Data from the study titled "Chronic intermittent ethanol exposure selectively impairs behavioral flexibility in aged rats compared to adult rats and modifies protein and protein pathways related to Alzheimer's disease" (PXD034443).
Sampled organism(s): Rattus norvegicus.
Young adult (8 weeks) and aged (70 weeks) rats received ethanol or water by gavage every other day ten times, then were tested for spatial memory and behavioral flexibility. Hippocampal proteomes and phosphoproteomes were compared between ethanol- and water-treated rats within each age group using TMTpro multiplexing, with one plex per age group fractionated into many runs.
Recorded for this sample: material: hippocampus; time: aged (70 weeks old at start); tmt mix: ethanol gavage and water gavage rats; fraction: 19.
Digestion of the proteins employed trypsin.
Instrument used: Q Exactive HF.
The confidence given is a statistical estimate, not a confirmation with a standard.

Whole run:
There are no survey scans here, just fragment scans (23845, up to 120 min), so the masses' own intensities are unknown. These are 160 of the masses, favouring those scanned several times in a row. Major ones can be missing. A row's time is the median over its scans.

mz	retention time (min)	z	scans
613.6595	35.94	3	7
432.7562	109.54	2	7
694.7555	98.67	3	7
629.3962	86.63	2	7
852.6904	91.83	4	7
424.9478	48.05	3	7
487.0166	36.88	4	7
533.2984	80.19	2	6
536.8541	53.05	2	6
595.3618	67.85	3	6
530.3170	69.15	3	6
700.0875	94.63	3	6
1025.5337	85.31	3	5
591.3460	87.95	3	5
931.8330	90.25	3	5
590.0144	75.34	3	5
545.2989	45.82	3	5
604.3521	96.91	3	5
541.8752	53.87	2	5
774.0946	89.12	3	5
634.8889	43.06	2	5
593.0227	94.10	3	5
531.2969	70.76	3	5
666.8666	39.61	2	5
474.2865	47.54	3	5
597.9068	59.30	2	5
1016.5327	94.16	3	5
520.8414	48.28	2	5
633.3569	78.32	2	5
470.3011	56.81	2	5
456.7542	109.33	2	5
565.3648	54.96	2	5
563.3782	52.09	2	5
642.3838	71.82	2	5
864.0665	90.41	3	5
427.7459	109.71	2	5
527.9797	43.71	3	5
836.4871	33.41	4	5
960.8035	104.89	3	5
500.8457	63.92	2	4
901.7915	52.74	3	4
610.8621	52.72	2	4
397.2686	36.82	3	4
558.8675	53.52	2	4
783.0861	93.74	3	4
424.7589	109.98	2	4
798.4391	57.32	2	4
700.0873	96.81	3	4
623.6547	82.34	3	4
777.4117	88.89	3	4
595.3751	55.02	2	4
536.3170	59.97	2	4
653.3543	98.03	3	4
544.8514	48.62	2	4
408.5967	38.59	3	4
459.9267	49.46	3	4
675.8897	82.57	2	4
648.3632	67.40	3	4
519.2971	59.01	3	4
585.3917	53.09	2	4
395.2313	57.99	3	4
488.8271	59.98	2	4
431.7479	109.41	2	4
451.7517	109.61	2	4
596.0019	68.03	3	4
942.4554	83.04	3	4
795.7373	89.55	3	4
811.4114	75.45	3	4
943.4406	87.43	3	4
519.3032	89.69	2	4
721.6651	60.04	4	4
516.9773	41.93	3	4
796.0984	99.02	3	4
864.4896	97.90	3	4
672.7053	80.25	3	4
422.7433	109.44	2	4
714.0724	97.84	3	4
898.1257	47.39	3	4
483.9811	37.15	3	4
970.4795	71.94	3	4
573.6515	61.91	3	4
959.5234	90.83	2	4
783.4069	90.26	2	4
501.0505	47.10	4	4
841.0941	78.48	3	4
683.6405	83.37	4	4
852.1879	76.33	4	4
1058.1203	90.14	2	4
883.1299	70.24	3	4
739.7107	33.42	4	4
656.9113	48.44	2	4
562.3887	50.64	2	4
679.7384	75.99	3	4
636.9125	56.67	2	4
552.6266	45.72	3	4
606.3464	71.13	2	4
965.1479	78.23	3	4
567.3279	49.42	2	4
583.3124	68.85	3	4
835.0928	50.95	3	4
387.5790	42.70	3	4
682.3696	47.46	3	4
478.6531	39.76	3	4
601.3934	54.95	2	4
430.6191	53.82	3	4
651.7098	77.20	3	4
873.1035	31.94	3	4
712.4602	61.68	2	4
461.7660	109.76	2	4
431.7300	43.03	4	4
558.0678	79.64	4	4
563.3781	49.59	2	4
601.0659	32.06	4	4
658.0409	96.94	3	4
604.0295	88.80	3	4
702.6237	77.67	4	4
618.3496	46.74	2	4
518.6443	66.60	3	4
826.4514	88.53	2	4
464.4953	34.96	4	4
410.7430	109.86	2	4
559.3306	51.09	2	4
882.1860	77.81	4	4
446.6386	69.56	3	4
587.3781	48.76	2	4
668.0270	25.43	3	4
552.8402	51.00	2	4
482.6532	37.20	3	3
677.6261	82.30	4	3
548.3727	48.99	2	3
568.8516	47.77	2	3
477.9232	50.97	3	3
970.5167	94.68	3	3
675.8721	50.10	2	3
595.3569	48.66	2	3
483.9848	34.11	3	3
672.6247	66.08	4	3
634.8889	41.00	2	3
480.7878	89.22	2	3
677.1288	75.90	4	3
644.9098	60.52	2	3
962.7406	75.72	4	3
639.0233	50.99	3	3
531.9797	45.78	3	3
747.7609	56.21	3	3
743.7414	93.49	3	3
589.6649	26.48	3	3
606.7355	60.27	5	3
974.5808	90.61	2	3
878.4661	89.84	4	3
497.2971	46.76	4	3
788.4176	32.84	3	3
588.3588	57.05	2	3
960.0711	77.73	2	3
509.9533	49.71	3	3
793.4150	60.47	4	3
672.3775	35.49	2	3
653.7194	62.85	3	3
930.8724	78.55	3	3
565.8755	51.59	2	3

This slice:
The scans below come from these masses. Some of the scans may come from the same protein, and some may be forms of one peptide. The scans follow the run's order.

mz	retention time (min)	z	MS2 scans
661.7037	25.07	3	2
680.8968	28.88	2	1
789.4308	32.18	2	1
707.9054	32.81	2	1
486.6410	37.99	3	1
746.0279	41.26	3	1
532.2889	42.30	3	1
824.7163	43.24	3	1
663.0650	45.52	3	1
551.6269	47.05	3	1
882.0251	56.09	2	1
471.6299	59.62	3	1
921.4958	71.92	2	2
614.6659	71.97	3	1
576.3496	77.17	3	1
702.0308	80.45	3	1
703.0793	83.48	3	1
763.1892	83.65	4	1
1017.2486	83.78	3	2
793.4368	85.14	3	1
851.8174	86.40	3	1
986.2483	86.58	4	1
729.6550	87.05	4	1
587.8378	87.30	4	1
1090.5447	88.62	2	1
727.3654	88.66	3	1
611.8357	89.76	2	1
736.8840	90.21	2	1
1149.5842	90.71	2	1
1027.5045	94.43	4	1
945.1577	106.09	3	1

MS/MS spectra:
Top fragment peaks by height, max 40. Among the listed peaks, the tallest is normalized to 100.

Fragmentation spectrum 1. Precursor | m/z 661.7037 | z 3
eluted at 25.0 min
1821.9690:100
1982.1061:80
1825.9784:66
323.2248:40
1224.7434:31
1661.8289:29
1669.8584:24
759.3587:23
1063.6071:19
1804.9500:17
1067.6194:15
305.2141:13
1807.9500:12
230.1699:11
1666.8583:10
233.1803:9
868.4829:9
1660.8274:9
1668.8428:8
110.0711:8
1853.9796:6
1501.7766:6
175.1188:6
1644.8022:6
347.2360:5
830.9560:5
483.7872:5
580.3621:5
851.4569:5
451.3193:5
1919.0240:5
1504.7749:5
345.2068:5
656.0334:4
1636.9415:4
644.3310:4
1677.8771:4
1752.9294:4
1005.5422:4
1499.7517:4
What it could be: {"(+304.21)-SHDDPK(+304.21)DEK(+304.21)": "90%"}
Fragment annotation:
- imm(H), 110.0711
- whole tag, 305.2141
- y_1, 451.3193
- y_2, 580.3621
- b_3, 644.3310
- parent-NH3^3+, 656.0334
- b_4, 759.3587
- y_5, 1224.7434

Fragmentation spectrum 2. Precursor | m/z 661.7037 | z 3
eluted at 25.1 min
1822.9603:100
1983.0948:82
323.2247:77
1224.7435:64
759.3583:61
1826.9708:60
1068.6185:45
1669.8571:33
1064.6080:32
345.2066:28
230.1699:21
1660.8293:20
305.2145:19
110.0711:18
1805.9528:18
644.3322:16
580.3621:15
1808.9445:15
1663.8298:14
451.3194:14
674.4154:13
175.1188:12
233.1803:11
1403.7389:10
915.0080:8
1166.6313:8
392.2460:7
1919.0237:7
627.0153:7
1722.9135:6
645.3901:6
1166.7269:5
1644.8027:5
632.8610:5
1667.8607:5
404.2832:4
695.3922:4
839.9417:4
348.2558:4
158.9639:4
Same precursor as scan 1 and at about the same time. Recurring here: that scan's b_3, b_4, y_1, y_2 and y_5.
What it could be: {"(+304.21)-SHDDPK(+304.21)DEK(+304.21)": "99%"}
Fragment annotation:
- imm(H), 110.0711
- whole tag, 305.2145
- b_1, 392.2460
- y_1, 451.3194
- y_2, 580.3621
- b_3, 644.3322
- internal-DPK(+304.21), 645.3901
- y_3, 695.3922
- b_4, 759.3583
- y_5, 1224.7435
- b_7, 1403.7389
- parent, 1983.0948

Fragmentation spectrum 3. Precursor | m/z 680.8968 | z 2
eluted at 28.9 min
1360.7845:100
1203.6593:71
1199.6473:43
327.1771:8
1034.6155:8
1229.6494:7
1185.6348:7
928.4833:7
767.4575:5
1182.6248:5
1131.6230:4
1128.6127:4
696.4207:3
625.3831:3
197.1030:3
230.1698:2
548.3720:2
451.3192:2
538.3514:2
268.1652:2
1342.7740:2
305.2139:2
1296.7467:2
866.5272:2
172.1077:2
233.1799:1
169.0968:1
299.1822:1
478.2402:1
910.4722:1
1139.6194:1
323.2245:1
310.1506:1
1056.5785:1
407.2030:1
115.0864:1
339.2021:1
What it could be: {"(+42.01)-AGRPAVAASSK(+304.21)": "90%"}
Fragment annotation:
- a_3, 299.1822
- whole tag, 305.2139
- b_3-NH3, 310.1506
- b_3, 327.1771
- b_4-NH3, 407.2030
- y_1, 451.3192
- b_5-NH3, 478.2402
- y_2, 538.3514
- y_3, 625.3831
- y_4, 696.4207
- y_5, 767.4575
- y_6, 866.5272
- b_10, 910.4722
- y_8, 1034.6155
- parent, 1360.7845

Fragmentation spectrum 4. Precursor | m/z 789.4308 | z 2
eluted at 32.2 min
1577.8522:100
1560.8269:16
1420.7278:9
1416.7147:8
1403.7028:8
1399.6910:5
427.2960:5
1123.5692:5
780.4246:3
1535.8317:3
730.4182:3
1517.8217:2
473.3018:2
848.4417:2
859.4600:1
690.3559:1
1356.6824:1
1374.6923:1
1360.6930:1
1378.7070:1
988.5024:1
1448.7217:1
What it could be: no confident match

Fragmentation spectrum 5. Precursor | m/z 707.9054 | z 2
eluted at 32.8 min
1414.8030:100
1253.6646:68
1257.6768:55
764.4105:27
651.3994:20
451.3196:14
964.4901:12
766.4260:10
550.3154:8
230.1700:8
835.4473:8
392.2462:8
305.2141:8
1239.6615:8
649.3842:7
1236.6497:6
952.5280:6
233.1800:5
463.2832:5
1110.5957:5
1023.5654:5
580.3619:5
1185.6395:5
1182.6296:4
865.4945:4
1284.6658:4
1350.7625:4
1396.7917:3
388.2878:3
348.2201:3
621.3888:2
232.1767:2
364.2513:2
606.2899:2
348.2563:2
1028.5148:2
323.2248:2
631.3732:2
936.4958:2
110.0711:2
What it could be: {"(+304.21)-SASVDAEK(+304.21)": "99%"}
Fragment annotation:
- whole tag, 305.2141
- a_1, 364.2513
- b_1, 392.2462
- y_1, 451.3196
- b_2, 463.2832
- b_3, 550.3154
- y_2, 580.3619
- a_4, 621.3888
- b_4-H2O, 631.3732
- b_4, 649.3842
- y_3, 651.3994
- b_5, 764.4105
- y_4, 766.4260
- b_6, 835.4473
- y_5, 865.4945
- a_7, 936.4958
- y_6, 952.5280
- b_7, 964.4901
- y_7, 1023.5654
- parent, 1414.8030

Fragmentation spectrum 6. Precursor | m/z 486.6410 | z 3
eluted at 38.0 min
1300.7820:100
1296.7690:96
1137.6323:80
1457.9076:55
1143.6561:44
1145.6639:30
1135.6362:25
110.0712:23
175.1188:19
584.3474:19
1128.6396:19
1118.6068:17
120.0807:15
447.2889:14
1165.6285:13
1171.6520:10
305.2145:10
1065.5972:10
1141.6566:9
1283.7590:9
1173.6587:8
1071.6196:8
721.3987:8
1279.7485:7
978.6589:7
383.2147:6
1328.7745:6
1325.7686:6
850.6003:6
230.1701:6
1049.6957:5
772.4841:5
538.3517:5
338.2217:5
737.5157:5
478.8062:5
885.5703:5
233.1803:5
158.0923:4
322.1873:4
What it could be: {"(+304.21)-K(+304.21)AGLASFR": "90%"}
Fragment annotation:
- imm(F), 120.0807
- y_1-NH3, 158.0923
- y_1, 175.1188
- whole tag, 305.2145
- y_2, 322.1873
- y_7, 721.3987
- b_1, 737.5157
- b_4, 978.6589
- b_5, 1049.6957
- parent, 1457.9076

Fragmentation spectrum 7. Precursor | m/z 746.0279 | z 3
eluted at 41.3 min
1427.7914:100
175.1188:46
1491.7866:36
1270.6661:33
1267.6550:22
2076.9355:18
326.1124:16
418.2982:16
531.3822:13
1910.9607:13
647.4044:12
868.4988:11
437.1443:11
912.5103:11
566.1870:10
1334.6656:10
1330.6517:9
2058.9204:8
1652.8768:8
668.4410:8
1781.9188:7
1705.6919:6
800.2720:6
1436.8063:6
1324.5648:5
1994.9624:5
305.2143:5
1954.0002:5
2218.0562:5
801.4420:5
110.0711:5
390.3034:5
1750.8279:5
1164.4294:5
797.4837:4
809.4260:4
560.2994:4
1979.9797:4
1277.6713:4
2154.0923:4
What it could be: unknown

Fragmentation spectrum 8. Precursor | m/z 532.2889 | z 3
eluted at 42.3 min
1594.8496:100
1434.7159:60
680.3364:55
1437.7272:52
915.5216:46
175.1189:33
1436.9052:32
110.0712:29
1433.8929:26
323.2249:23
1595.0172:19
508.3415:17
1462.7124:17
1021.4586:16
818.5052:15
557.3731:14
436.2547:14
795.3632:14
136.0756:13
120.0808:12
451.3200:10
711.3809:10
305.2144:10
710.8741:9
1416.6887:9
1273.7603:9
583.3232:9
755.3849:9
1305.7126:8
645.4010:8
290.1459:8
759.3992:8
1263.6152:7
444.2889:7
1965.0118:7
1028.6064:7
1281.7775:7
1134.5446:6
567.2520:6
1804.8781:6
What it could be: {"(+304.21)-RLPEN(+0.98)LYNDR": "99%"}
Fragment annotation:
- imm(Y), 136.0756
- y_1, 175.1189
- y_2, 290.1459
- whole tag, 305.2144
- b_2-NH3, 557.3731
- y_4, 567.2520
- y_5, 680.3364
- b_9^2+, 710.8741
- b_9^2+ 13C, 711.3809
- y_6, 795.3632
- b_5, 915.5216
- y_8, 1021.4586
- b_6, 1028.6064
- y_9, 1134.5446
- b_8, 1305.7126
- parent, 1594.8496

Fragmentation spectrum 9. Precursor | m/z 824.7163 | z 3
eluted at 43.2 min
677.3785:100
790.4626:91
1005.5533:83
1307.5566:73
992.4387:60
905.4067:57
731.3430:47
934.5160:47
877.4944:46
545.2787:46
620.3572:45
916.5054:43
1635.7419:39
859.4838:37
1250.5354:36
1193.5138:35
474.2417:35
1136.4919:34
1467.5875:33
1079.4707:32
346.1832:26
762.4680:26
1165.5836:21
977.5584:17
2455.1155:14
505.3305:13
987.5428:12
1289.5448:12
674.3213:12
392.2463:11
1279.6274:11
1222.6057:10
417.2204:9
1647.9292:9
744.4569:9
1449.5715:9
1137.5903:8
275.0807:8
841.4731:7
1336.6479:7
What it could be: {"(+304.21)-SLDGLSGAC(+57.02)GGGGSSSSGEAGAGGGR": "99%"}
Fragment annotation:
- internal-C(+57.02)GG, 275.0807
- y_4, 346.1832
- b_1, 392.2463
- y_5, 417.2204
- y_6, 474.2417
- b_2, 505.3305
- y_7, 545.2787
- b_3, 620.3572
- y_8, 674.3213
- b_4, 677.3785
- y_9, 731.3430
- a_5, 762.4680
- b_5, 790.4626
- b_6-H2O, 859.4838
- b_6, 877.4944
- y_11, 905.4067
- b_7-H2O, 916.5054
- b_7, 934.5160
- a_8, 977.5584
- b_8-H2O, 987.5428
- y_12, 992.4387
- b_8, 1005.5533
- y_13, 1079.4707
- y_14, 1136.4919
- a_9, 1137.5903
- b_9, 1165.5836
- y_15, 1193.5138
- b_10, 1222.6057
- y_16, 1250.5354
- b_11, 1279.6274
- y_17-H2O, 1289.5448
- y_17, 1307.5566
- b_12, 1336.6479
- y_18-H2O, 1449.5715
- y_18, 1467.5875

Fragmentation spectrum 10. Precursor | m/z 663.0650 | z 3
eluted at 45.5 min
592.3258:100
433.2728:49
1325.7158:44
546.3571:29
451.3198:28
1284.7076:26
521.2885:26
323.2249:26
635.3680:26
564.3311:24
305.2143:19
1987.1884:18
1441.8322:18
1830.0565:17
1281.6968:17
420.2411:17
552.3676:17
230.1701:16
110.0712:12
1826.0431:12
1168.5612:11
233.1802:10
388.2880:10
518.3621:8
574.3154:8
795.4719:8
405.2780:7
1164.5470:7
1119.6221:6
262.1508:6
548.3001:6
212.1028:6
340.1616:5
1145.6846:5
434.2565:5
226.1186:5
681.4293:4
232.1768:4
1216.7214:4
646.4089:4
What it could be: unassigned

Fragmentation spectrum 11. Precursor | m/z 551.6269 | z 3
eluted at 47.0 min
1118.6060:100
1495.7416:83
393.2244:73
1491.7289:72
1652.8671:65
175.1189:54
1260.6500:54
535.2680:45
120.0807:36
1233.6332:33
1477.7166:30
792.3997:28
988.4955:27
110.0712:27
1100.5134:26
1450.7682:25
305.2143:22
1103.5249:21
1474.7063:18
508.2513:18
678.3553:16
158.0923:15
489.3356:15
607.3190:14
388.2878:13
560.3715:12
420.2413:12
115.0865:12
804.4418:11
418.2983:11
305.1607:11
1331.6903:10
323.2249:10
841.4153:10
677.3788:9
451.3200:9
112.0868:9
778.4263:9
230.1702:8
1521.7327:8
What it could be: {"(+304.21)-DDIGRNAVDAFR": "99%"}
Fragment annotation:
- imm(R-NH3), 112.0868
- imm(F), 120.0807
- y_1-NH3, 158.0923
- y_1, 175.1189
- y_2-NH3, 305.1607
- whole tag, 305.2143
- y_3, 393.2244
- b_1, 420.2413
- y_4, 508.2513
- b_2, 535.2680
- y_5, 607.3190
- y_6, 678.3553
- y_7, 792.3997
- y_9-NH3, 988.4955
- y_10, 1118.6060
- y_11, 1233.6332
- b_9, 1260.6500
- b_10, 1331.6903
- parent, 1652.8671

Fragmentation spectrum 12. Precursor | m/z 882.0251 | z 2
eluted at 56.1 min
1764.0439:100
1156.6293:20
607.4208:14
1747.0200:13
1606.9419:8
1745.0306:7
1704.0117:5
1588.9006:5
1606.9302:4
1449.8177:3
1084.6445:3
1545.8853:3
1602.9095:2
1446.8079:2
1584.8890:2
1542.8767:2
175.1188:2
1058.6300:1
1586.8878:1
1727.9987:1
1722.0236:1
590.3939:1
What it could be: {"(+304.21)-QIFLGGVDK(+304.21)R plus a sodium ion in place of a proton (+21.982 Da), site not determined": "40%"}
Fragment annotation:
- y_1, 175.1188
- y_2-NH3, 590.3939
- y_2, 607.4208
- b_8, 1156.6293
- b_9, 1588.9006

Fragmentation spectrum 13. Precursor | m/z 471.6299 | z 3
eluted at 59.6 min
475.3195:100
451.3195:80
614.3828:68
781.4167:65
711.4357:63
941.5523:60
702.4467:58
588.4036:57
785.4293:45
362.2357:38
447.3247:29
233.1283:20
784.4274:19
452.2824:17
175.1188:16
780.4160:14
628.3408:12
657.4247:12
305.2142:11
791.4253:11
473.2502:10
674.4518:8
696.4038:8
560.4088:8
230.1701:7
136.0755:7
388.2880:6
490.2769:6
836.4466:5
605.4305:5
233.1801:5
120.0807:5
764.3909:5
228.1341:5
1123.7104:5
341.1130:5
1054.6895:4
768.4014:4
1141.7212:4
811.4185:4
What it could be: {"(+304.21)-GILNPYK(+304.21)": "99%"}
Fragment annotation:
- imm(Y), 136.0755
- internal-LN, 228.1341
- whole tag, 305.2142
- b_1, 362.2357
- a_2, 447.3247
- y_1, 451.3195
- b_2, 475.3195
- a_3, 560.4088
- b_3, 588.4036
- y_2, 614.3828
- a_4, 674.4518
- b_4, 702.4467
- y_3, 711.4357

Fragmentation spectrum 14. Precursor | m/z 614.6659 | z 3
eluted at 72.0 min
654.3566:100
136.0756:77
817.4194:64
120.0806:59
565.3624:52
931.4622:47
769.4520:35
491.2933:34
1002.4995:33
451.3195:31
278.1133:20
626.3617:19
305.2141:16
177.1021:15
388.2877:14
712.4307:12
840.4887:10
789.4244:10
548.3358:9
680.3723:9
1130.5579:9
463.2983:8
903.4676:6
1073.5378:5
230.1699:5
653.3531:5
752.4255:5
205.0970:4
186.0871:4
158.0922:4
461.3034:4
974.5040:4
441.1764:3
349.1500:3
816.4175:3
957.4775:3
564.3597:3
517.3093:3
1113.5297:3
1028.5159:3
What it could be: {"(+304.21)-WYYNAAGFNK(+304.21)": "99%"}
Fragment annotation:
- imm(F), 120.0806
- imm(Y), 136.0756
- internal-NA-CO, 158.0922
- internal-GF-CO, 177.1021
- internal-NA, 186.0871
- internal-GF, 205.0970
- internal-YN, 278.1133
- whole tag, 305.2141
- internal-YNA, 349.1500
- internal-YYN, 441.1764
- y_1, 451.3195
- a_1, 463.2983
- b_1, 491.2933
- y_2-NH3, 548.3358
- y_2, 565.3624
- a_2, 626.3617
- b_2, 654.3566
- y_3, 712.4307
- y_4-NH3, 752.4255
- y_4, 769.4520
- a_3, 789.4244
- b_3, 817.4194
- y_5, 840.4887
- a_4, 903.4676
- b_4, 931.4622
- a_5, 974.5040
- b_5, 1002.4995
- b_6, 1073.5378
- b_7-NH3, 1113.5297
- b_7, 1130.5579

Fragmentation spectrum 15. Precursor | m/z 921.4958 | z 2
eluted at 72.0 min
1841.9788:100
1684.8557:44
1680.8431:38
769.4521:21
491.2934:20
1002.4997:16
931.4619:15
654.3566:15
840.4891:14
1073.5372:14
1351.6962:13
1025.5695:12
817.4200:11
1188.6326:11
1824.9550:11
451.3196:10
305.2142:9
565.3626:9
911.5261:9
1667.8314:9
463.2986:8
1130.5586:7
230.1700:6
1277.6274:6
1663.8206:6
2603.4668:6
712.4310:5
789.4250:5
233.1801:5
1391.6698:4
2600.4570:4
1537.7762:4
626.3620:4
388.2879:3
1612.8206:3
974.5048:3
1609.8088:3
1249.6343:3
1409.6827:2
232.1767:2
Same neutral mass as scan 14, at another charge and at about the same time. Recurring here: that scan's b_5, b_6, b_7, y_1, y_2, y_3, y_4 and y_5.
What it could be: {"(+304.21)-WYYNAAGFNK(+304.21)": "99%"}
Fragment annotation:
- whole tag, 305.2142
- y_1, 451.3196
- a_1, 463.2986
- b_1, 491.2934
- y_2, 565.3626
- a_2, 626.3620
- b_2, 654.3566
- y_3, 712.4310
- y_4, 769.4521
- a_3, 789.4250
- b_3, 817.4200
- y_5, 840.4891
- y_6, 911.5261
- b_4, 931.4619
- a_5, 974.5048
- b_5, 1002.4997
- y_7, 1025.5695
- b_6, 1073.5372
- b_7, 1130.5586
- y_8, 1188.6326
- a_8, 1249.6343
- b_8, 1277.6274
- y_9, 1351.6962
- b_9, 1391.6698
- parent, 1841.9788

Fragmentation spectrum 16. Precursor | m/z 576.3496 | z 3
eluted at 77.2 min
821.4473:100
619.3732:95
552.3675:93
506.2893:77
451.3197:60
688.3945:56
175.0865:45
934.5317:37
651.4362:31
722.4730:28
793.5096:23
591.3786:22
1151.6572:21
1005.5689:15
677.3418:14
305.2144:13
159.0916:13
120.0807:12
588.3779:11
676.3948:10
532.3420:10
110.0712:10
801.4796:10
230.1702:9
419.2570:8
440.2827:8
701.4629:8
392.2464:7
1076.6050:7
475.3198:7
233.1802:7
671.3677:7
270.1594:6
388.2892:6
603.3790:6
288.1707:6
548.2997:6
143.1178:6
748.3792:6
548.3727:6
What it could be: {"(+304.21)-SNIW(+15.99)LAAVTK(+304.21)": "90%"}
Fragment annotation:
- imm(W), 159.0916
- whole tag, 305.2144
- b_1, 392.2464
- y_1, 451.3197
- b_2, 506.2893
- y_2, 552.3675
- a_3, 591.3786
- b_3, 619.3732
- y_3, 651.4362
- y_4, 722.4730
- y_5, 793.5096
- b_4, 821.4473
- b_5, 934.5317
- b_6, 1005.5689
- b_7, 1076.6050

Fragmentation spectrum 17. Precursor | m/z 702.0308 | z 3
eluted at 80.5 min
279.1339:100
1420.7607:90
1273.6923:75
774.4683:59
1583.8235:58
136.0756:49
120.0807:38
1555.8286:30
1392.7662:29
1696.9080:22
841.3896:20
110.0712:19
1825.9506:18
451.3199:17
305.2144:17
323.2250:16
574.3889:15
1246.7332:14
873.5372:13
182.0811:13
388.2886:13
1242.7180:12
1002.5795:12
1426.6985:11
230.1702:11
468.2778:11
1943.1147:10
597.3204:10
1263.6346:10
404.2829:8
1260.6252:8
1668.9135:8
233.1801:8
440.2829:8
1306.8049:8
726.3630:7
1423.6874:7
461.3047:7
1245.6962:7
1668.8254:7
What it could be: {"(+304.21)-YEEDK(+304.21)FYLEPY": "99%"}
Fragment annotation:
- imm(F), 120.0807
- imm(Y), 136.0756
- y_1, 182.0811
- y_2, 279.1339
- whole tag, 305.2144
- a_1, 440.2829
- b_1, 468.2778
- b_2, 597.3204
- b_3, 726.3630
- b_4, 841.3896
- a_5, 1245.6962
- b_5, 1273.6923
- a_6, 1392.7662
- b_6, 1420.7607
- a_7, 1555.8286
- b_7, 1583.8235
- a_8, 1668.9135
- b_8, 1696.9080
- b_9, 1825.9506

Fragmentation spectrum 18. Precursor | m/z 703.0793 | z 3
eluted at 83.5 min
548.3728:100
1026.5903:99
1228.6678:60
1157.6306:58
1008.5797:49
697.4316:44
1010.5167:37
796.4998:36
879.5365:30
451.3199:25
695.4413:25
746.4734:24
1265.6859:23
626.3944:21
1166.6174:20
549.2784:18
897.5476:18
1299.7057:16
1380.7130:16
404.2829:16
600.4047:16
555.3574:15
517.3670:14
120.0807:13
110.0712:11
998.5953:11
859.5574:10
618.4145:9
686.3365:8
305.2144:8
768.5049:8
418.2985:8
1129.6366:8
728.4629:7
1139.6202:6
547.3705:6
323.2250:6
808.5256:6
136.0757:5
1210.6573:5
What it could be: {"(+304.21)-IHAAVTEMAALFPK(+304.21)": "99%"}
Fragment annotation:
- imm(H), 110.0712
- imm(F), 120.0807
- whole tag, 305.2144
- b_1, 418.2985
- y_1, 451.3199
- y_2, 548.3728
- b_2, 555.3574
- b_3, 626.3944
- y_3, 695.4413
- b_4, 697.4316
- a_5, 768.5049
- b_5, 796.4998
- y_4, 808.5256
- b_6-H2O, 879.5365
- b_6, 897.5476
- a_7, 998.5953
- b_7-H2O, 1008.5797
- b_7, 1026.5903
- a_8, 1129.6366
- b_8-H2O, 1139.6202
- b_8, 1157.6306
- b_9-H2O, 1210.6573
- b_9, 1228.6678
- b_10, 1299.7057

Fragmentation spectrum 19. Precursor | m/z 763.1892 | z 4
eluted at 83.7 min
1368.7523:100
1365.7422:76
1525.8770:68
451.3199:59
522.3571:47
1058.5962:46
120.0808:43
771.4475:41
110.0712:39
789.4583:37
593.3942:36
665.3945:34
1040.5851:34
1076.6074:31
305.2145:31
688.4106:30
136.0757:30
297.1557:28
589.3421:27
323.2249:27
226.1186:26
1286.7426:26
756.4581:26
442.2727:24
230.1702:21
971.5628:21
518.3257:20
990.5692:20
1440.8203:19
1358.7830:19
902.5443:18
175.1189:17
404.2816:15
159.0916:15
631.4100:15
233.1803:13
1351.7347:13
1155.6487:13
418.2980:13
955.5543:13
What it could be: {"(+304.21)-HFVTISSPLATQIPQAVGAAYAAK(+304.21)": "99%"}
Fragment annotation:
- imm(H), 110.0712
- imm(F), 120.0808
- imm(Y), 136.0757
- internal-PQ, 226.1186
- internal-PQA, 297.1557
- whole tag, 305.2145
- b_1, 442.2727
- y_1, 451.3199
- y_2, 522.3571
- b_2, 589.3421
- y_3, 593.3942
- b_3, 688.4106
- y_4, 756.4581
- b_4-H2O, 771.4475
- b_4, 789.4583
- b_5, 902.5443
- y_7, 955.5543
- b_6-H2O, 971.5628
- b_7-H2O, 1058.5962
- b_7, 1076.6074
- b_8-H2O, 1155.6487
- b_9, 1286.7426
- b_11-H2O, 1440.8203

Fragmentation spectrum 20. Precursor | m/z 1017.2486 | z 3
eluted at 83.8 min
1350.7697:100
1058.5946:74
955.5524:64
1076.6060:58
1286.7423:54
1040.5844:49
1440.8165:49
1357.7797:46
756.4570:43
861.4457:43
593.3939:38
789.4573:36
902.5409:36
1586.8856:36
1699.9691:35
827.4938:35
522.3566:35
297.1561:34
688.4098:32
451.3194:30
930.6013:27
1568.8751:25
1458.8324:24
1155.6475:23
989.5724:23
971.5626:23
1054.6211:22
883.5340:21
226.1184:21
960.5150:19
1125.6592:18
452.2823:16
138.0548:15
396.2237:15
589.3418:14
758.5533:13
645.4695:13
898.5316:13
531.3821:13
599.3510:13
The same neutral mass as scan 19, at another charge and at about the same time. Shared peaks include that scan's b_5, b_7, b_9, y_1, y_2, y_3, y_4 and y_7.
What it could be: {"(+304.21)-HFVTISSPLATQIPQAVGAAYAAK(+304.21)": "98%"}
Fragment annotation:
- internal-PQ, 226.1184
- internal-PQA, 297.1561
- internal-PQAV, 396.2237
- y_1, 451.3194
- y_2, 522.3566
- b_2, 589.3418
- y_3, 593.3939
- b_3, 688.4098
- y_4, 756.4570
- b_4, 789.4573
- y_5, 827.4938
- y_6, 898.5316
- b_5, 902.5409
- y_7, 955.5524
- b_6-H2O, 971.5626
- b_6, 989.5724
- y_8, 1054.6211
- b_7-H2O, 1058.5946
- b_7, 1076.6060
- y_9, 1125.6592
- b_8-H2O, 1155.6475
- b_9, 1286.7423
- y_11, 1350.7697
- b_10, 1357.7797
- b_11-H2O, 1440.8165
- b_11, 1458.8324
- b_12-H2O, 1568.8751
- b_12, 1586.8856
- b_13, 1699.9691

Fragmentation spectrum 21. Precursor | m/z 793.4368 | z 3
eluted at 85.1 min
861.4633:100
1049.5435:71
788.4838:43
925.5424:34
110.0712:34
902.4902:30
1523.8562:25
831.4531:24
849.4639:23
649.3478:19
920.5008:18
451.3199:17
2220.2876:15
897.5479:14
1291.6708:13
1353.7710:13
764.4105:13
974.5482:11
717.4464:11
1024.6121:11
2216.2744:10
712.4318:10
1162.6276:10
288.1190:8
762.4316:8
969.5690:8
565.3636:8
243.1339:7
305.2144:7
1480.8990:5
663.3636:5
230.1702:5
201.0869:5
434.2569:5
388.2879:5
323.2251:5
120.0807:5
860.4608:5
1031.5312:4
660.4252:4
What it could be: {"(+304.21)-ESQISAEIELLPTN(-17.03)DK(+304.21)": "70%"}
Fragment annotation:
- internal-AE, 201.0869
- internal-EI, 243.1339
- internal-SAE, 288.1190
- whole tag, 305.2144
- b_1, 434.2569
- y_1, 451.3199
- b_3, 649.3478
- y_3, 663.3636
- b_4, 762.4316
- y_4, 764.4105
- b_5-H2O, 831.4531
- b_5, 849.4639
- y_5, 861.4633
- b_6-H2O, 902.4902
- b_6, 920.5008
- y_6, 974.5482
- b_7-H2O, 1031.5312
- b_7, 1049.5435
- b_8, 1162.6276
- b_9, 1291.6708

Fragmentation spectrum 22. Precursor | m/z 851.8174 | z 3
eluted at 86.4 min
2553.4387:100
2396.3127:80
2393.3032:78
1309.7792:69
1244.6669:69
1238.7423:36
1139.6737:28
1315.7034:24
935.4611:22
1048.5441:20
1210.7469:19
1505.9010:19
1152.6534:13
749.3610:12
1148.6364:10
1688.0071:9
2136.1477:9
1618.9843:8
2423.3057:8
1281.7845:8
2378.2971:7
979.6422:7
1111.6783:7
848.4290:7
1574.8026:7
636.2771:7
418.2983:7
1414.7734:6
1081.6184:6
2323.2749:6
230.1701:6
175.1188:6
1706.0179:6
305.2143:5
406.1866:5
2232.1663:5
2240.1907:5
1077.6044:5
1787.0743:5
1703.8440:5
What it could be: {"(+304.21)-LK(+304.21)EC(+57.02)VAPVLSVLTEC(+57.02)AR": "99%"}
Fragment annotation:
- y_1, 175.1188
- whole tag, 305.2143
- y_3, 406.1866
- b_1, 418.2983
- y_5, 636.2771
- y_6, 749.3610
- y_7, 848.4290
- y_8, 935.4611
- b_3, 979.6422
- y_9, 1048.5441
- a_4, 1111.6783
- b_4, 1139.6737
- a_5, 1210.7469
- b_5, 1238.7423
- y_11, 1244.6669
- a_6, 1281.7845
- b_6, 1309.7792
- y_12, 1315.7034
- y_13, 1414.7734
- b_8, 1505.9010
- y_14, 1574.8026
- b_9, 1618.9843
- b_10-H2O, 1688.0071
- y_15, 1703.8440
- b_10, 1706.0179
- b_11-H2O, 1787.0743
- y_16, 2136.1477
- parent, 2553.4387

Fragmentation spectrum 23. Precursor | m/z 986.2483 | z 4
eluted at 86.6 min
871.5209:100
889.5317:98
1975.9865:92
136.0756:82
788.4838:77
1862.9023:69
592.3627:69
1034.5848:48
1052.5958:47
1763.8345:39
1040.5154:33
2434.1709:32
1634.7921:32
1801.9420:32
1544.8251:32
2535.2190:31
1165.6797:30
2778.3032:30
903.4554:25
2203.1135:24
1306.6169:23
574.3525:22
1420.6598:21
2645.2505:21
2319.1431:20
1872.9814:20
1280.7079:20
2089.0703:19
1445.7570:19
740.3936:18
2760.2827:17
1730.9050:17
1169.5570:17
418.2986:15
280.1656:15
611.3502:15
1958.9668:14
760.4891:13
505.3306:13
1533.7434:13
What it could be: {"(+304.21)-LSSPVTYIDQTDDNIIVETLNHEHYEC(+57.02)K(+304.21)": "99%"}
Fragment annotation:
- imm(Y), 136.0756
- b_1, 418.2986
- b_2, 505.3306
- b_3-H2O, 574.3525
- b_3, 592.3627
- y_2, 611.3502
- y_3, 740.3936
- a_5, 760.4891
- b_5, 788.4838
- b_6-H2O, 871.5209
- b_6, 889.5317
- y_4, 903.4554
- b_7-H2O, 1034.5848
- y_5, 1040.5154
- b_7, 1052.5958
- b_8, 1165.6797
- y_6, 1169.5570
- b_9, 1280.7079
- y_7, 1306.6169
- y_8, 1420.6598
- y_9, 1533.7434
- y_10, 1634.7921
- y_11, 1763.8345
- y_12, 1862.9023
- y_13-NH3, 1958.9668
- y_13, 1975.9865
- y_14, 2089.0703
- y_15, 2203.1135
- y_19-NH3, 2645.2505
- y_20-NH3, 2760.2827

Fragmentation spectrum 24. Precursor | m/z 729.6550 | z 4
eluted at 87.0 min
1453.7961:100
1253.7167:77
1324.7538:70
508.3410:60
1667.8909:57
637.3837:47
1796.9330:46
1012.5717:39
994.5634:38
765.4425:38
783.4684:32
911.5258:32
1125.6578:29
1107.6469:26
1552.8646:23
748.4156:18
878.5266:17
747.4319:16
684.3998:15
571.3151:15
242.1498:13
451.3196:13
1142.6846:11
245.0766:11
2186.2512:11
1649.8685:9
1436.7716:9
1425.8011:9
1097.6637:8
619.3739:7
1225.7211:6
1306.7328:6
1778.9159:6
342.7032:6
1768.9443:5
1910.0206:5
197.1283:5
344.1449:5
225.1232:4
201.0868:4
What it could be: {"(+304.21)-EHLVQTLQAEVDELQIQEGK(+304.21)": "99%"}
Fragment annotation:
- internal-AE, 201.0868
- internal-LQ, 242.1498
- internal-DE, 245.0766
- b_3^2+, 342.7032
- internal-EVD, 344.1449
- y_1, 451.3196
- y_2, 508.3410
- b_2, 571.3151
- y_3-H2O, 619.3739
- y_3, 637.3837
- b_3, 684.3998
- y_4-H2O, 747.4319
- y_4-NH3, 748.4156
- y_4, 765.4425
- b_4, 783.4684
- y_5, 878.5266
- b_5, 911.5258
- b_6-H2O, 994.5634
- b_6, 1012.5717
- a_7, 1097.6637
- b_7-H2O, 1107.6469
- b_7, 1125.6578
- a_8, 1225.7211
- b_8, 1253.7167
- b_9-H2O, 1306.7328
- b_9, 1324.7538
- a_10, 1425.8011
- b_10-NH3, 1436.7716
- b_10, 1453.7961
- b_11, 1552.8646
- b_12-H2O, 1649.8685
- b_12, 1667.8909
- a_13, 1768.9443
- b_13-H2O, 1778.9159
- b_13, 1796.9330
- b_14, 1910.0206

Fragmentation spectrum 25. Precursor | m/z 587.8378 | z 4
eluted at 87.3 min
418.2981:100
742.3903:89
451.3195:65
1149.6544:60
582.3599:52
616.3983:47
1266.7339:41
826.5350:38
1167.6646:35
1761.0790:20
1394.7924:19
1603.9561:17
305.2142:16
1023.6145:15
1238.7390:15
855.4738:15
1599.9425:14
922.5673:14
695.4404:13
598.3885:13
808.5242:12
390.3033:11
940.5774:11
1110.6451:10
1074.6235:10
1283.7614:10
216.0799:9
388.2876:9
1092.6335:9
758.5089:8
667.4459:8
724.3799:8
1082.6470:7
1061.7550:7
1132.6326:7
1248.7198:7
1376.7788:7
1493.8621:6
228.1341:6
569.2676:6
What it could be: {"(+304.21)-IPTPLNT(-18.01)SGVQVIC(+57.02)MK(+304.21)": "65%", "(+304.21)-IPTPLNTS(-18.01)GVQVIC(+57.02)MK(+304.21)": "20%"}
Too few site-determining ions to place the modification firmly.
Fragment annotation for the first candidate:
- internal-LN, 228.1341
- whole tag, 305.2142
- a_1, 390.3033
- b_1, 418.2981
- y_1, 451.3195
- y_2, 582.3599
- b_3-H2O, 598.3885
- b_3, 616.3983
- b_4-H2O, 695.4404
- y_3-H2O, 724.3799
- y_3, 742.3903
- b_5-H2O, 808.5242
- b_5, 826.5350
- y_4, 855.4738
- b_6-H2O, 922.5673
- b_6, 940.5774
- b_7, 1023.6145
- a_8, 1082.6470
- b_8-H2O, 1092.6335
- b_8, 1110.6451
- b_9-H2O, 1149.6544
- b_9, 1167.6646
- a_10, 1238.7390
- b_10-H2O, 1248.7198
- b_10, 1266.7339
- b_11-H2O, 1376.7788
- b_11, 1394.7924
- b_12, 1493.8621

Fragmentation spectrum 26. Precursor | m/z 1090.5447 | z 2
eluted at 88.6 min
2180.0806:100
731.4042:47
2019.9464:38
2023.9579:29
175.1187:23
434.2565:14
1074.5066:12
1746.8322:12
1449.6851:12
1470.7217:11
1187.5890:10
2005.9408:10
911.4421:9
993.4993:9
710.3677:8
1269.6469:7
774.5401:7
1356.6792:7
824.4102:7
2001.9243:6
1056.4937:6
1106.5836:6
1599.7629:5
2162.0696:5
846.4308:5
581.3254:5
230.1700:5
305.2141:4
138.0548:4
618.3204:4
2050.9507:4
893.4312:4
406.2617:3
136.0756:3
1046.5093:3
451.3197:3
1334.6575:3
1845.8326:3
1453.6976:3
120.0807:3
What it could be: {"(+304.21)-EFENSYIFDINTIDR": "99%"}
Fragment annotation:
- imm(F), 120.0807
- imm(Y), 136.0756
- y_1, 175.1187
- whole tag, 305.2141
- a_1, 406.2617
- b_1, 434.2565
- b_2, 581.3254
- y_5, 618.3204
- b_3, 710.3677
- y_6, 731.4042
- b_4, 824.4102
- y_7, 846.4308
- b_5-H2O, 893.4312
- b_5, 911.4421
- y_8, 993.4993
- a_6, 1046.5093
- b_6-H2O, 1056.4937
- b_6, 1074.5066
- y_9, 1106.5836
- b_7, 1187.5890
- y_10, 1269.6469
- b_8, 1334.6575
- y_11, 1356.6792
- b_9, 1449.6851
- y_12-NH3, 1453.6976
- y_12, 1470.7217
- y_13, 1599.7629
- y_14, 1746.8322
- parent, 2180.0806

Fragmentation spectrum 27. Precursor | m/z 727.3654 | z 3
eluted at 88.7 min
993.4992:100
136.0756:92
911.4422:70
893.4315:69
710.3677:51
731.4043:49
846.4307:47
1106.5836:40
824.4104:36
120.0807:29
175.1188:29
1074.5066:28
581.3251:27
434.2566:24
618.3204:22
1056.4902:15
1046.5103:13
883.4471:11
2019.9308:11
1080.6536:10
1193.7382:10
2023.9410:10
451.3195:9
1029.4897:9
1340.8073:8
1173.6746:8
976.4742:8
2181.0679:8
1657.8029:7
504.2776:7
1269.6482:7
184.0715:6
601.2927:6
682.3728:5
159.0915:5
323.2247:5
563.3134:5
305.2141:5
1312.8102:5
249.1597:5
Same neutral mass as scan 26, at another charge and at about the same time. Shared peaks include scan 26's b_6, y_1, y_5, y_6, y_7, y_8, y_9 and y_10.
What it could be: {"(+304.21)-EFENSYIFDINTIDR": "99%"}
Fragment annotation:
- imm(F), 120.0807
- imm(Y), 136.0756
- y_1, 175.1188
- whole tag, 305.2141
- b_1, 434.2566
- y_4, 504.2776
- b_2-H2O, 563.3134
- b_2, 581.3251
- y_5-NH3, 601.2927
- y_5, 618.3204
- a_3, 682.3728
- b_3, 710.3677
- y_6, 731.4043
- b_4, 824.4104
- y_7, 846.4307
- a_5, 883.4471
- b_5-H2O, 893.4315
- b_5, 911.4422
- y_8-NH3, 976.4742
- y_8, 993.4992
- a_6, 1046.5103
- b_6-H2O, 1056.4902
- b_6, 1074.5066
- y_9, 1106.5836
- y_10, 1269.6482

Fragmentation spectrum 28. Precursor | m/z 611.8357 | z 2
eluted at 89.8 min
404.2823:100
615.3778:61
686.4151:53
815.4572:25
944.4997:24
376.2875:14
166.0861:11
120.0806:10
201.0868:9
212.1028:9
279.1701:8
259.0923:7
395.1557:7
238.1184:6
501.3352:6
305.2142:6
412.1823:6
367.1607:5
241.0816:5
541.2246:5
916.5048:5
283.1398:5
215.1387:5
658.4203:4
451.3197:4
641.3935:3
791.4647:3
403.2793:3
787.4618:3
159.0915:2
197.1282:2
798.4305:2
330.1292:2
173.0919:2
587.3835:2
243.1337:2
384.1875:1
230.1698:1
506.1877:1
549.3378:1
What it could be: {"(+304.21)-VPNAEELF": "99%"}
Fragment annotation:
- imm(F), 120.0806
- y_1, 166.0861
- internal-AE-CO, 173.0919
- internal-AE, 201.0868
- internal-PN, 212.1028
- internal-EL-CO, 215.1387
- internal-EE-H2O, 241.0816
- internal-EL, 243.1337
- internal-EE, 259.0923
- y_2, 279.1701
- internal-PNA, 283.1398
- whole tag, 305.2142
- internal-AEE, 330.1292
- a_1, 376.2875
- b_1, 404.2823
- internal-PNAE, 412.1823
- b_2, 501.3352
- internal-PNAEE, 541.2246
- a_3, 587.3835
- b_3, 615.3778
- a_4, 658.4203
- b_4, 686.4151
- a_5, 787.4618
- b_5-NH3, 798.4305
- b_5, 815.4572
- a_6, 916.5048
- b_6, 944.4997

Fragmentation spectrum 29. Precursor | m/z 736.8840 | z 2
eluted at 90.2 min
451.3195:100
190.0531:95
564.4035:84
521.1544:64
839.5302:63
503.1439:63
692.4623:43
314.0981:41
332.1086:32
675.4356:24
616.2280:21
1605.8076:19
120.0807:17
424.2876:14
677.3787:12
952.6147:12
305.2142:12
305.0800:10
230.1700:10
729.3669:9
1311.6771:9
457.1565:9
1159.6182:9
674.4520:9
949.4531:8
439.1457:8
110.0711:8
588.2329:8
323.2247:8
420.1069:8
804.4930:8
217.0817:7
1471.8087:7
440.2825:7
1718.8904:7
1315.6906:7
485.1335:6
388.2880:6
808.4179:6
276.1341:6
What it could be: {"(+42.01)-M(+15.99)DDTLFQLK(+304.21)": "99%"}
Fragment annotation:
- imm(F), 120.0807
- b_1, 190.0531
- internal-DT, 217.0817
- internal-FQ, 276.1341
- b_2, 305.0800
- whole tag, 305.2142
- internal-DDT-H2O, 314.0981
- internal-DDT, 332.1086
- b_3, 420.1069
- y_1, 451.3195
- b_4-CH4SO, 457.1565
- b_4-H2O, 503.1439
- b_4, 521.1544
- y_2, 564.4035
- b_5-H2O, 616.2280
- y_3-H2O, 674.4520
- y_3-NH3, 675.4356
- y_3, 692.4623
- y_4, 839.5302
- y_5, 952.6147

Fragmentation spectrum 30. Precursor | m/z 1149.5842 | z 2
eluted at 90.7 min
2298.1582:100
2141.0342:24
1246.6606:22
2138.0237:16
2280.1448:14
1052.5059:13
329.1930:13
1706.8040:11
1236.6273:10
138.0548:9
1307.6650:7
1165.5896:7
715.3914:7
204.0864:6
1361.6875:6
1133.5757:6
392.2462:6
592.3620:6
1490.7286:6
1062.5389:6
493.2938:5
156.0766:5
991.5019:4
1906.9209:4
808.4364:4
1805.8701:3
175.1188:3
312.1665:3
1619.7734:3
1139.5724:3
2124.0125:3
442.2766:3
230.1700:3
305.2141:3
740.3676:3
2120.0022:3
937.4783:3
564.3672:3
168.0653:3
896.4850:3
What it could be: {"(+304.21)-STVSEEDLAAFEC(+57.02)IIPGR": "99%"}
Fragment annotation:
- y_1, 175.1188
- whole tag, 305.2141
- y_3-NH3, 312.1665
- y_3, 329.1930
- b_1, 392.2462
- y_4, 442.2766
- b_2, 493.2938
- a_3, 564.3672
- b_3, 592.3620
- y_6, 715.3914
- b_5, 808.4364
- b_6, 937.4783
- y_8, 991.5019
- b_7, 1052.5059
- y_9, 1062.5389
- y_10, 1133.5757
- b_8, 1165.5896
- b_9, 1236.6273
- y_11, 1246.6606
- b_10, 1307.6650
- y_12, 1361.6875
- y_13, 1490.7286
- y_14, 1619.7734
- y_15, 1706.8040
- y_16, 1805.8701
- y_17, 1906.9209
- parent, 2298.1582

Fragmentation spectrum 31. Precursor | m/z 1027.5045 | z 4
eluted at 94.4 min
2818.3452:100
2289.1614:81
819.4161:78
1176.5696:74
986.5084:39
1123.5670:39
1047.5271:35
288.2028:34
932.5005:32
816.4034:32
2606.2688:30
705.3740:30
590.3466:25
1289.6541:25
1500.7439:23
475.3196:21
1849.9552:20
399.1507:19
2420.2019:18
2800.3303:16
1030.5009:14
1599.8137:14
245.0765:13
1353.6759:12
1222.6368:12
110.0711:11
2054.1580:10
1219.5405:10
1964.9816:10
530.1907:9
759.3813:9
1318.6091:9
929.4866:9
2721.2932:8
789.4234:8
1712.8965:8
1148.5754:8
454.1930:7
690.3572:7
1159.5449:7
What it could be: {"(+304.21)-GIDDNLDEIPDGEMPQVDHLVFMVHGIGPVC(+57.02)DLR": "99%"}
Fragment annotation:
- imm(H), 110.0711
- internal-DE, 245.0765
- y_2, 288.2028
- internal-PDGE, 399.1507
- b_2, 475.3196
- internal-PDGEM, 530.1907
- b_3, 590.3466
- internal-PQVDHL, 690.3572
- b_4, 705.3740
- y_6, 759.3813
- y_7, 816.4034
- b_5, 819.4161
- y_8, 929.4866
- b_6, 932.5005
- y_9, 986.5084
- b_7-NH3, 1030.5009
- b_7, 1047.5271
- y_10, 1123.5670
- a_8, 1148.5754
- b_8-NH3, 1159.5449
- b_8, 1176.5696
- y_11, 1222.6368
- b_9, 1289.6541
- y_12, 1353.6759
- y_13, 1500.7439
- y_14, 1599.8137
- y_15, 1712.8965
- y_16, 1849.9552
- y_17, 1964.9816
- y_20, 2289.1614
- y_21, 2420.2019
- y_23, 2606.2688
- y_24, 2721.2932
- y_25-H2O, 2800.3303
- y_25, 2818.3452

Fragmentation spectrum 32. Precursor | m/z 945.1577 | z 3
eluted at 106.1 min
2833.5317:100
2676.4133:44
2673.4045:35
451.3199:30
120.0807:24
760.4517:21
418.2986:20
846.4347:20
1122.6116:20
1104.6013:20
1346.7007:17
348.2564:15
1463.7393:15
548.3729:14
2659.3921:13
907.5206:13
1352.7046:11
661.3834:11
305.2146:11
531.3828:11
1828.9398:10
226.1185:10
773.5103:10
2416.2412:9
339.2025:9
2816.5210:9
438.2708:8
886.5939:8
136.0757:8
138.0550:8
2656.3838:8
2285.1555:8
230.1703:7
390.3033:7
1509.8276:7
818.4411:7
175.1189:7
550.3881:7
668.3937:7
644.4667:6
What it could be: {"(+304.21)-TYVLQNSM(+15.99)LPSIWDMGLELFR": "60%", "(+304.21)-APGC(+57.02)GVYLPGQSSSAGSARGRLHSR picked at isotope +1": "5%"}
More than one sequence is compatible with the scan.
Fragment annotation for the first candidate:
- imm(F), 120.0807
- imm(Y), 136.0757
- y_1, 175.1189
- whole tag, 305.2146
- y_5^2+, 339.2025
- b_3, 668.3937
- y_12, 1463.7393

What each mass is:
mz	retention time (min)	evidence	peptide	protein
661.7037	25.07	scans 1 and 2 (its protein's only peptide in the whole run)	(+304.21)-SHDDPK(+304.21)DEK(+304.21)	Mettl1 (rests on one peptide)
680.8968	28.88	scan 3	(+42.01)-AGRPAVAASSK(+304.21)	Uqcrb
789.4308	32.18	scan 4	unknown	-
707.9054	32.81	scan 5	(+304.21)-SASVDAEK(+304.21)	Cul4b
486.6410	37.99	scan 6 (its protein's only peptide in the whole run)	(+304.21)-K(+304.21)AGLASFR	Hypothetical LOC287353 (Predicted) (A6HEX2) (rests on one peptide)
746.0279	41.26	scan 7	unknown	-
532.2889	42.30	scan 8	(+304.21)-RLPEN(+0.98)LYNDR	Uqcrb
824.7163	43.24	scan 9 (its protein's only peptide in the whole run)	(+304.21)-SLDGLSGAC(+57.02)GGGGSSSSGEAGAGGGR	Borcs6 (rests on one peptide)
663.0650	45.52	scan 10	unknown	-
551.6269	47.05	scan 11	(+304.21)-DDIGRNAVDAFR	Ap2m1
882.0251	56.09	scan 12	(+304.21)-QIFLGGVDK(+304.21)R with a sodium ion in place of a proton (+21.982 Da); the site is not settled (only a guess)	Slc25a5, if the peptide is right
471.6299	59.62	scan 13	(+304.21)-GILNPYK(+304.21)	D2hgdh
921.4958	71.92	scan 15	(+304.21)-WYYNAAGFNK(+304.21)	Uqcrb
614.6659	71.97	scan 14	(+304.21)-WYYNAAGFNK(+304.21)	Uqcrb
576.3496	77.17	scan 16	(+304.21)-SNIW(+15.99)LAAVTK(+304.21)	Ap2m1
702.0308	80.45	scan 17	(+304.21)-YEEDK(+304.21)FYLEPY	Uqcrb
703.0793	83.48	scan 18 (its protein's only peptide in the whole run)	(+304.21)-IHAAVTEMAALFPK(+304.21)	Git2 (rests on one peptide)
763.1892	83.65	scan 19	(+304.21)-HFVTISSPLATQIPQAVGAAYAAK(+304.21)	Bckdha
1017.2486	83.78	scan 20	(+304.21)-HFVTISSPLATQIPQAVGAAYAAK(+304.21)	Bckdha
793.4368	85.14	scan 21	(+304.21)-ESQISAEIELLPTN(-17.03)DK(+304.21) (uncertain)	Ap2m1, if the peptide is right
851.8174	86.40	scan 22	(+304.21)-LK(+304.21)EC(+57.02)VAPVLSVLTEC(+57.02)AR	Ric8a
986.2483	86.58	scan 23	(+304.21)-LSSPVTYIDQTDDNIIVETLNHEHYEC(+57.02)K(+304.21)	Maoa
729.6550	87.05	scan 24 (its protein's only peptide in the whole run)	(+304.21)-EHLVQTLQAEVDELQIQEGK(+304.21)	Golga3 (rests on one peptide)
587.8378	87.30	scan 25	(+304.21)-IPTPLNT(-18.01)SGVQVIC(+57.02)MK(+304.21) (site uncertain)	Ap2m1
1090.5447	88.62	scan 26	(+304.21)-EFENSYIFDINTIDR	Gab1
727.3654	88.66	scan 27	(+304.21)-EFENSYIFDINTIDR	Gab1
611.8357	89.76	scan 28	(+304.21)-VPNAEELF	Tars2
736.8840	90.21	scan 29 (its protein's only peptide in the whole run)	(+42.01)-M(+15.99)DDTLFQLK(+304.21)	Procollagen (Type III) N-endopeptidase (Predicted), isoform CRA_b (A6IZW3) (rests on one peptide)
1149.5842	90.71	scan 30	(+304.21)-STVSEEDLAAFEC(+57.02)IIPGR	D2hgdh
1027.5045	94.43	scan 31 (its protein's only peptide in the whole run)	(+304.21)-GIDDNLDEIPDGEMPQVDHLVFMVHGIGPVC(+57.02)DLR	Sec23ip (rests on one peptide)
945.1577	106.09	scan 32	(+304.21)-TYVLQNSM(+15.99)LPSIWDMGLELFR (uncertain)	Cul4b, if the peptide is right

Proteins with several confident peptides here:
- Scans 3, 8, 14, 15 and 17: 4 peptides of Cytochrome b-c1 complex subunit 7 (Uqcrb, K3W4V0). These scans cover residues 2-12, 20-29, 50-59 and 84-94 of its 111 residues.
- Scans 11, 16 and 25: 3 peptides of AP-2 complex subunit mu (Ap2m1, P84092). These scans cover residues 22-33, 61-70 and 324-339 of its 435 residues. Scan 21 may belong here too.
- Scans 13 and 30: 2 peptides of D-2-hydroxyglutarate dehydrogenase, mitochondrial (D2hgdh, P84850). These scans cover residues 74-91 and 523-529 of its 535 residues.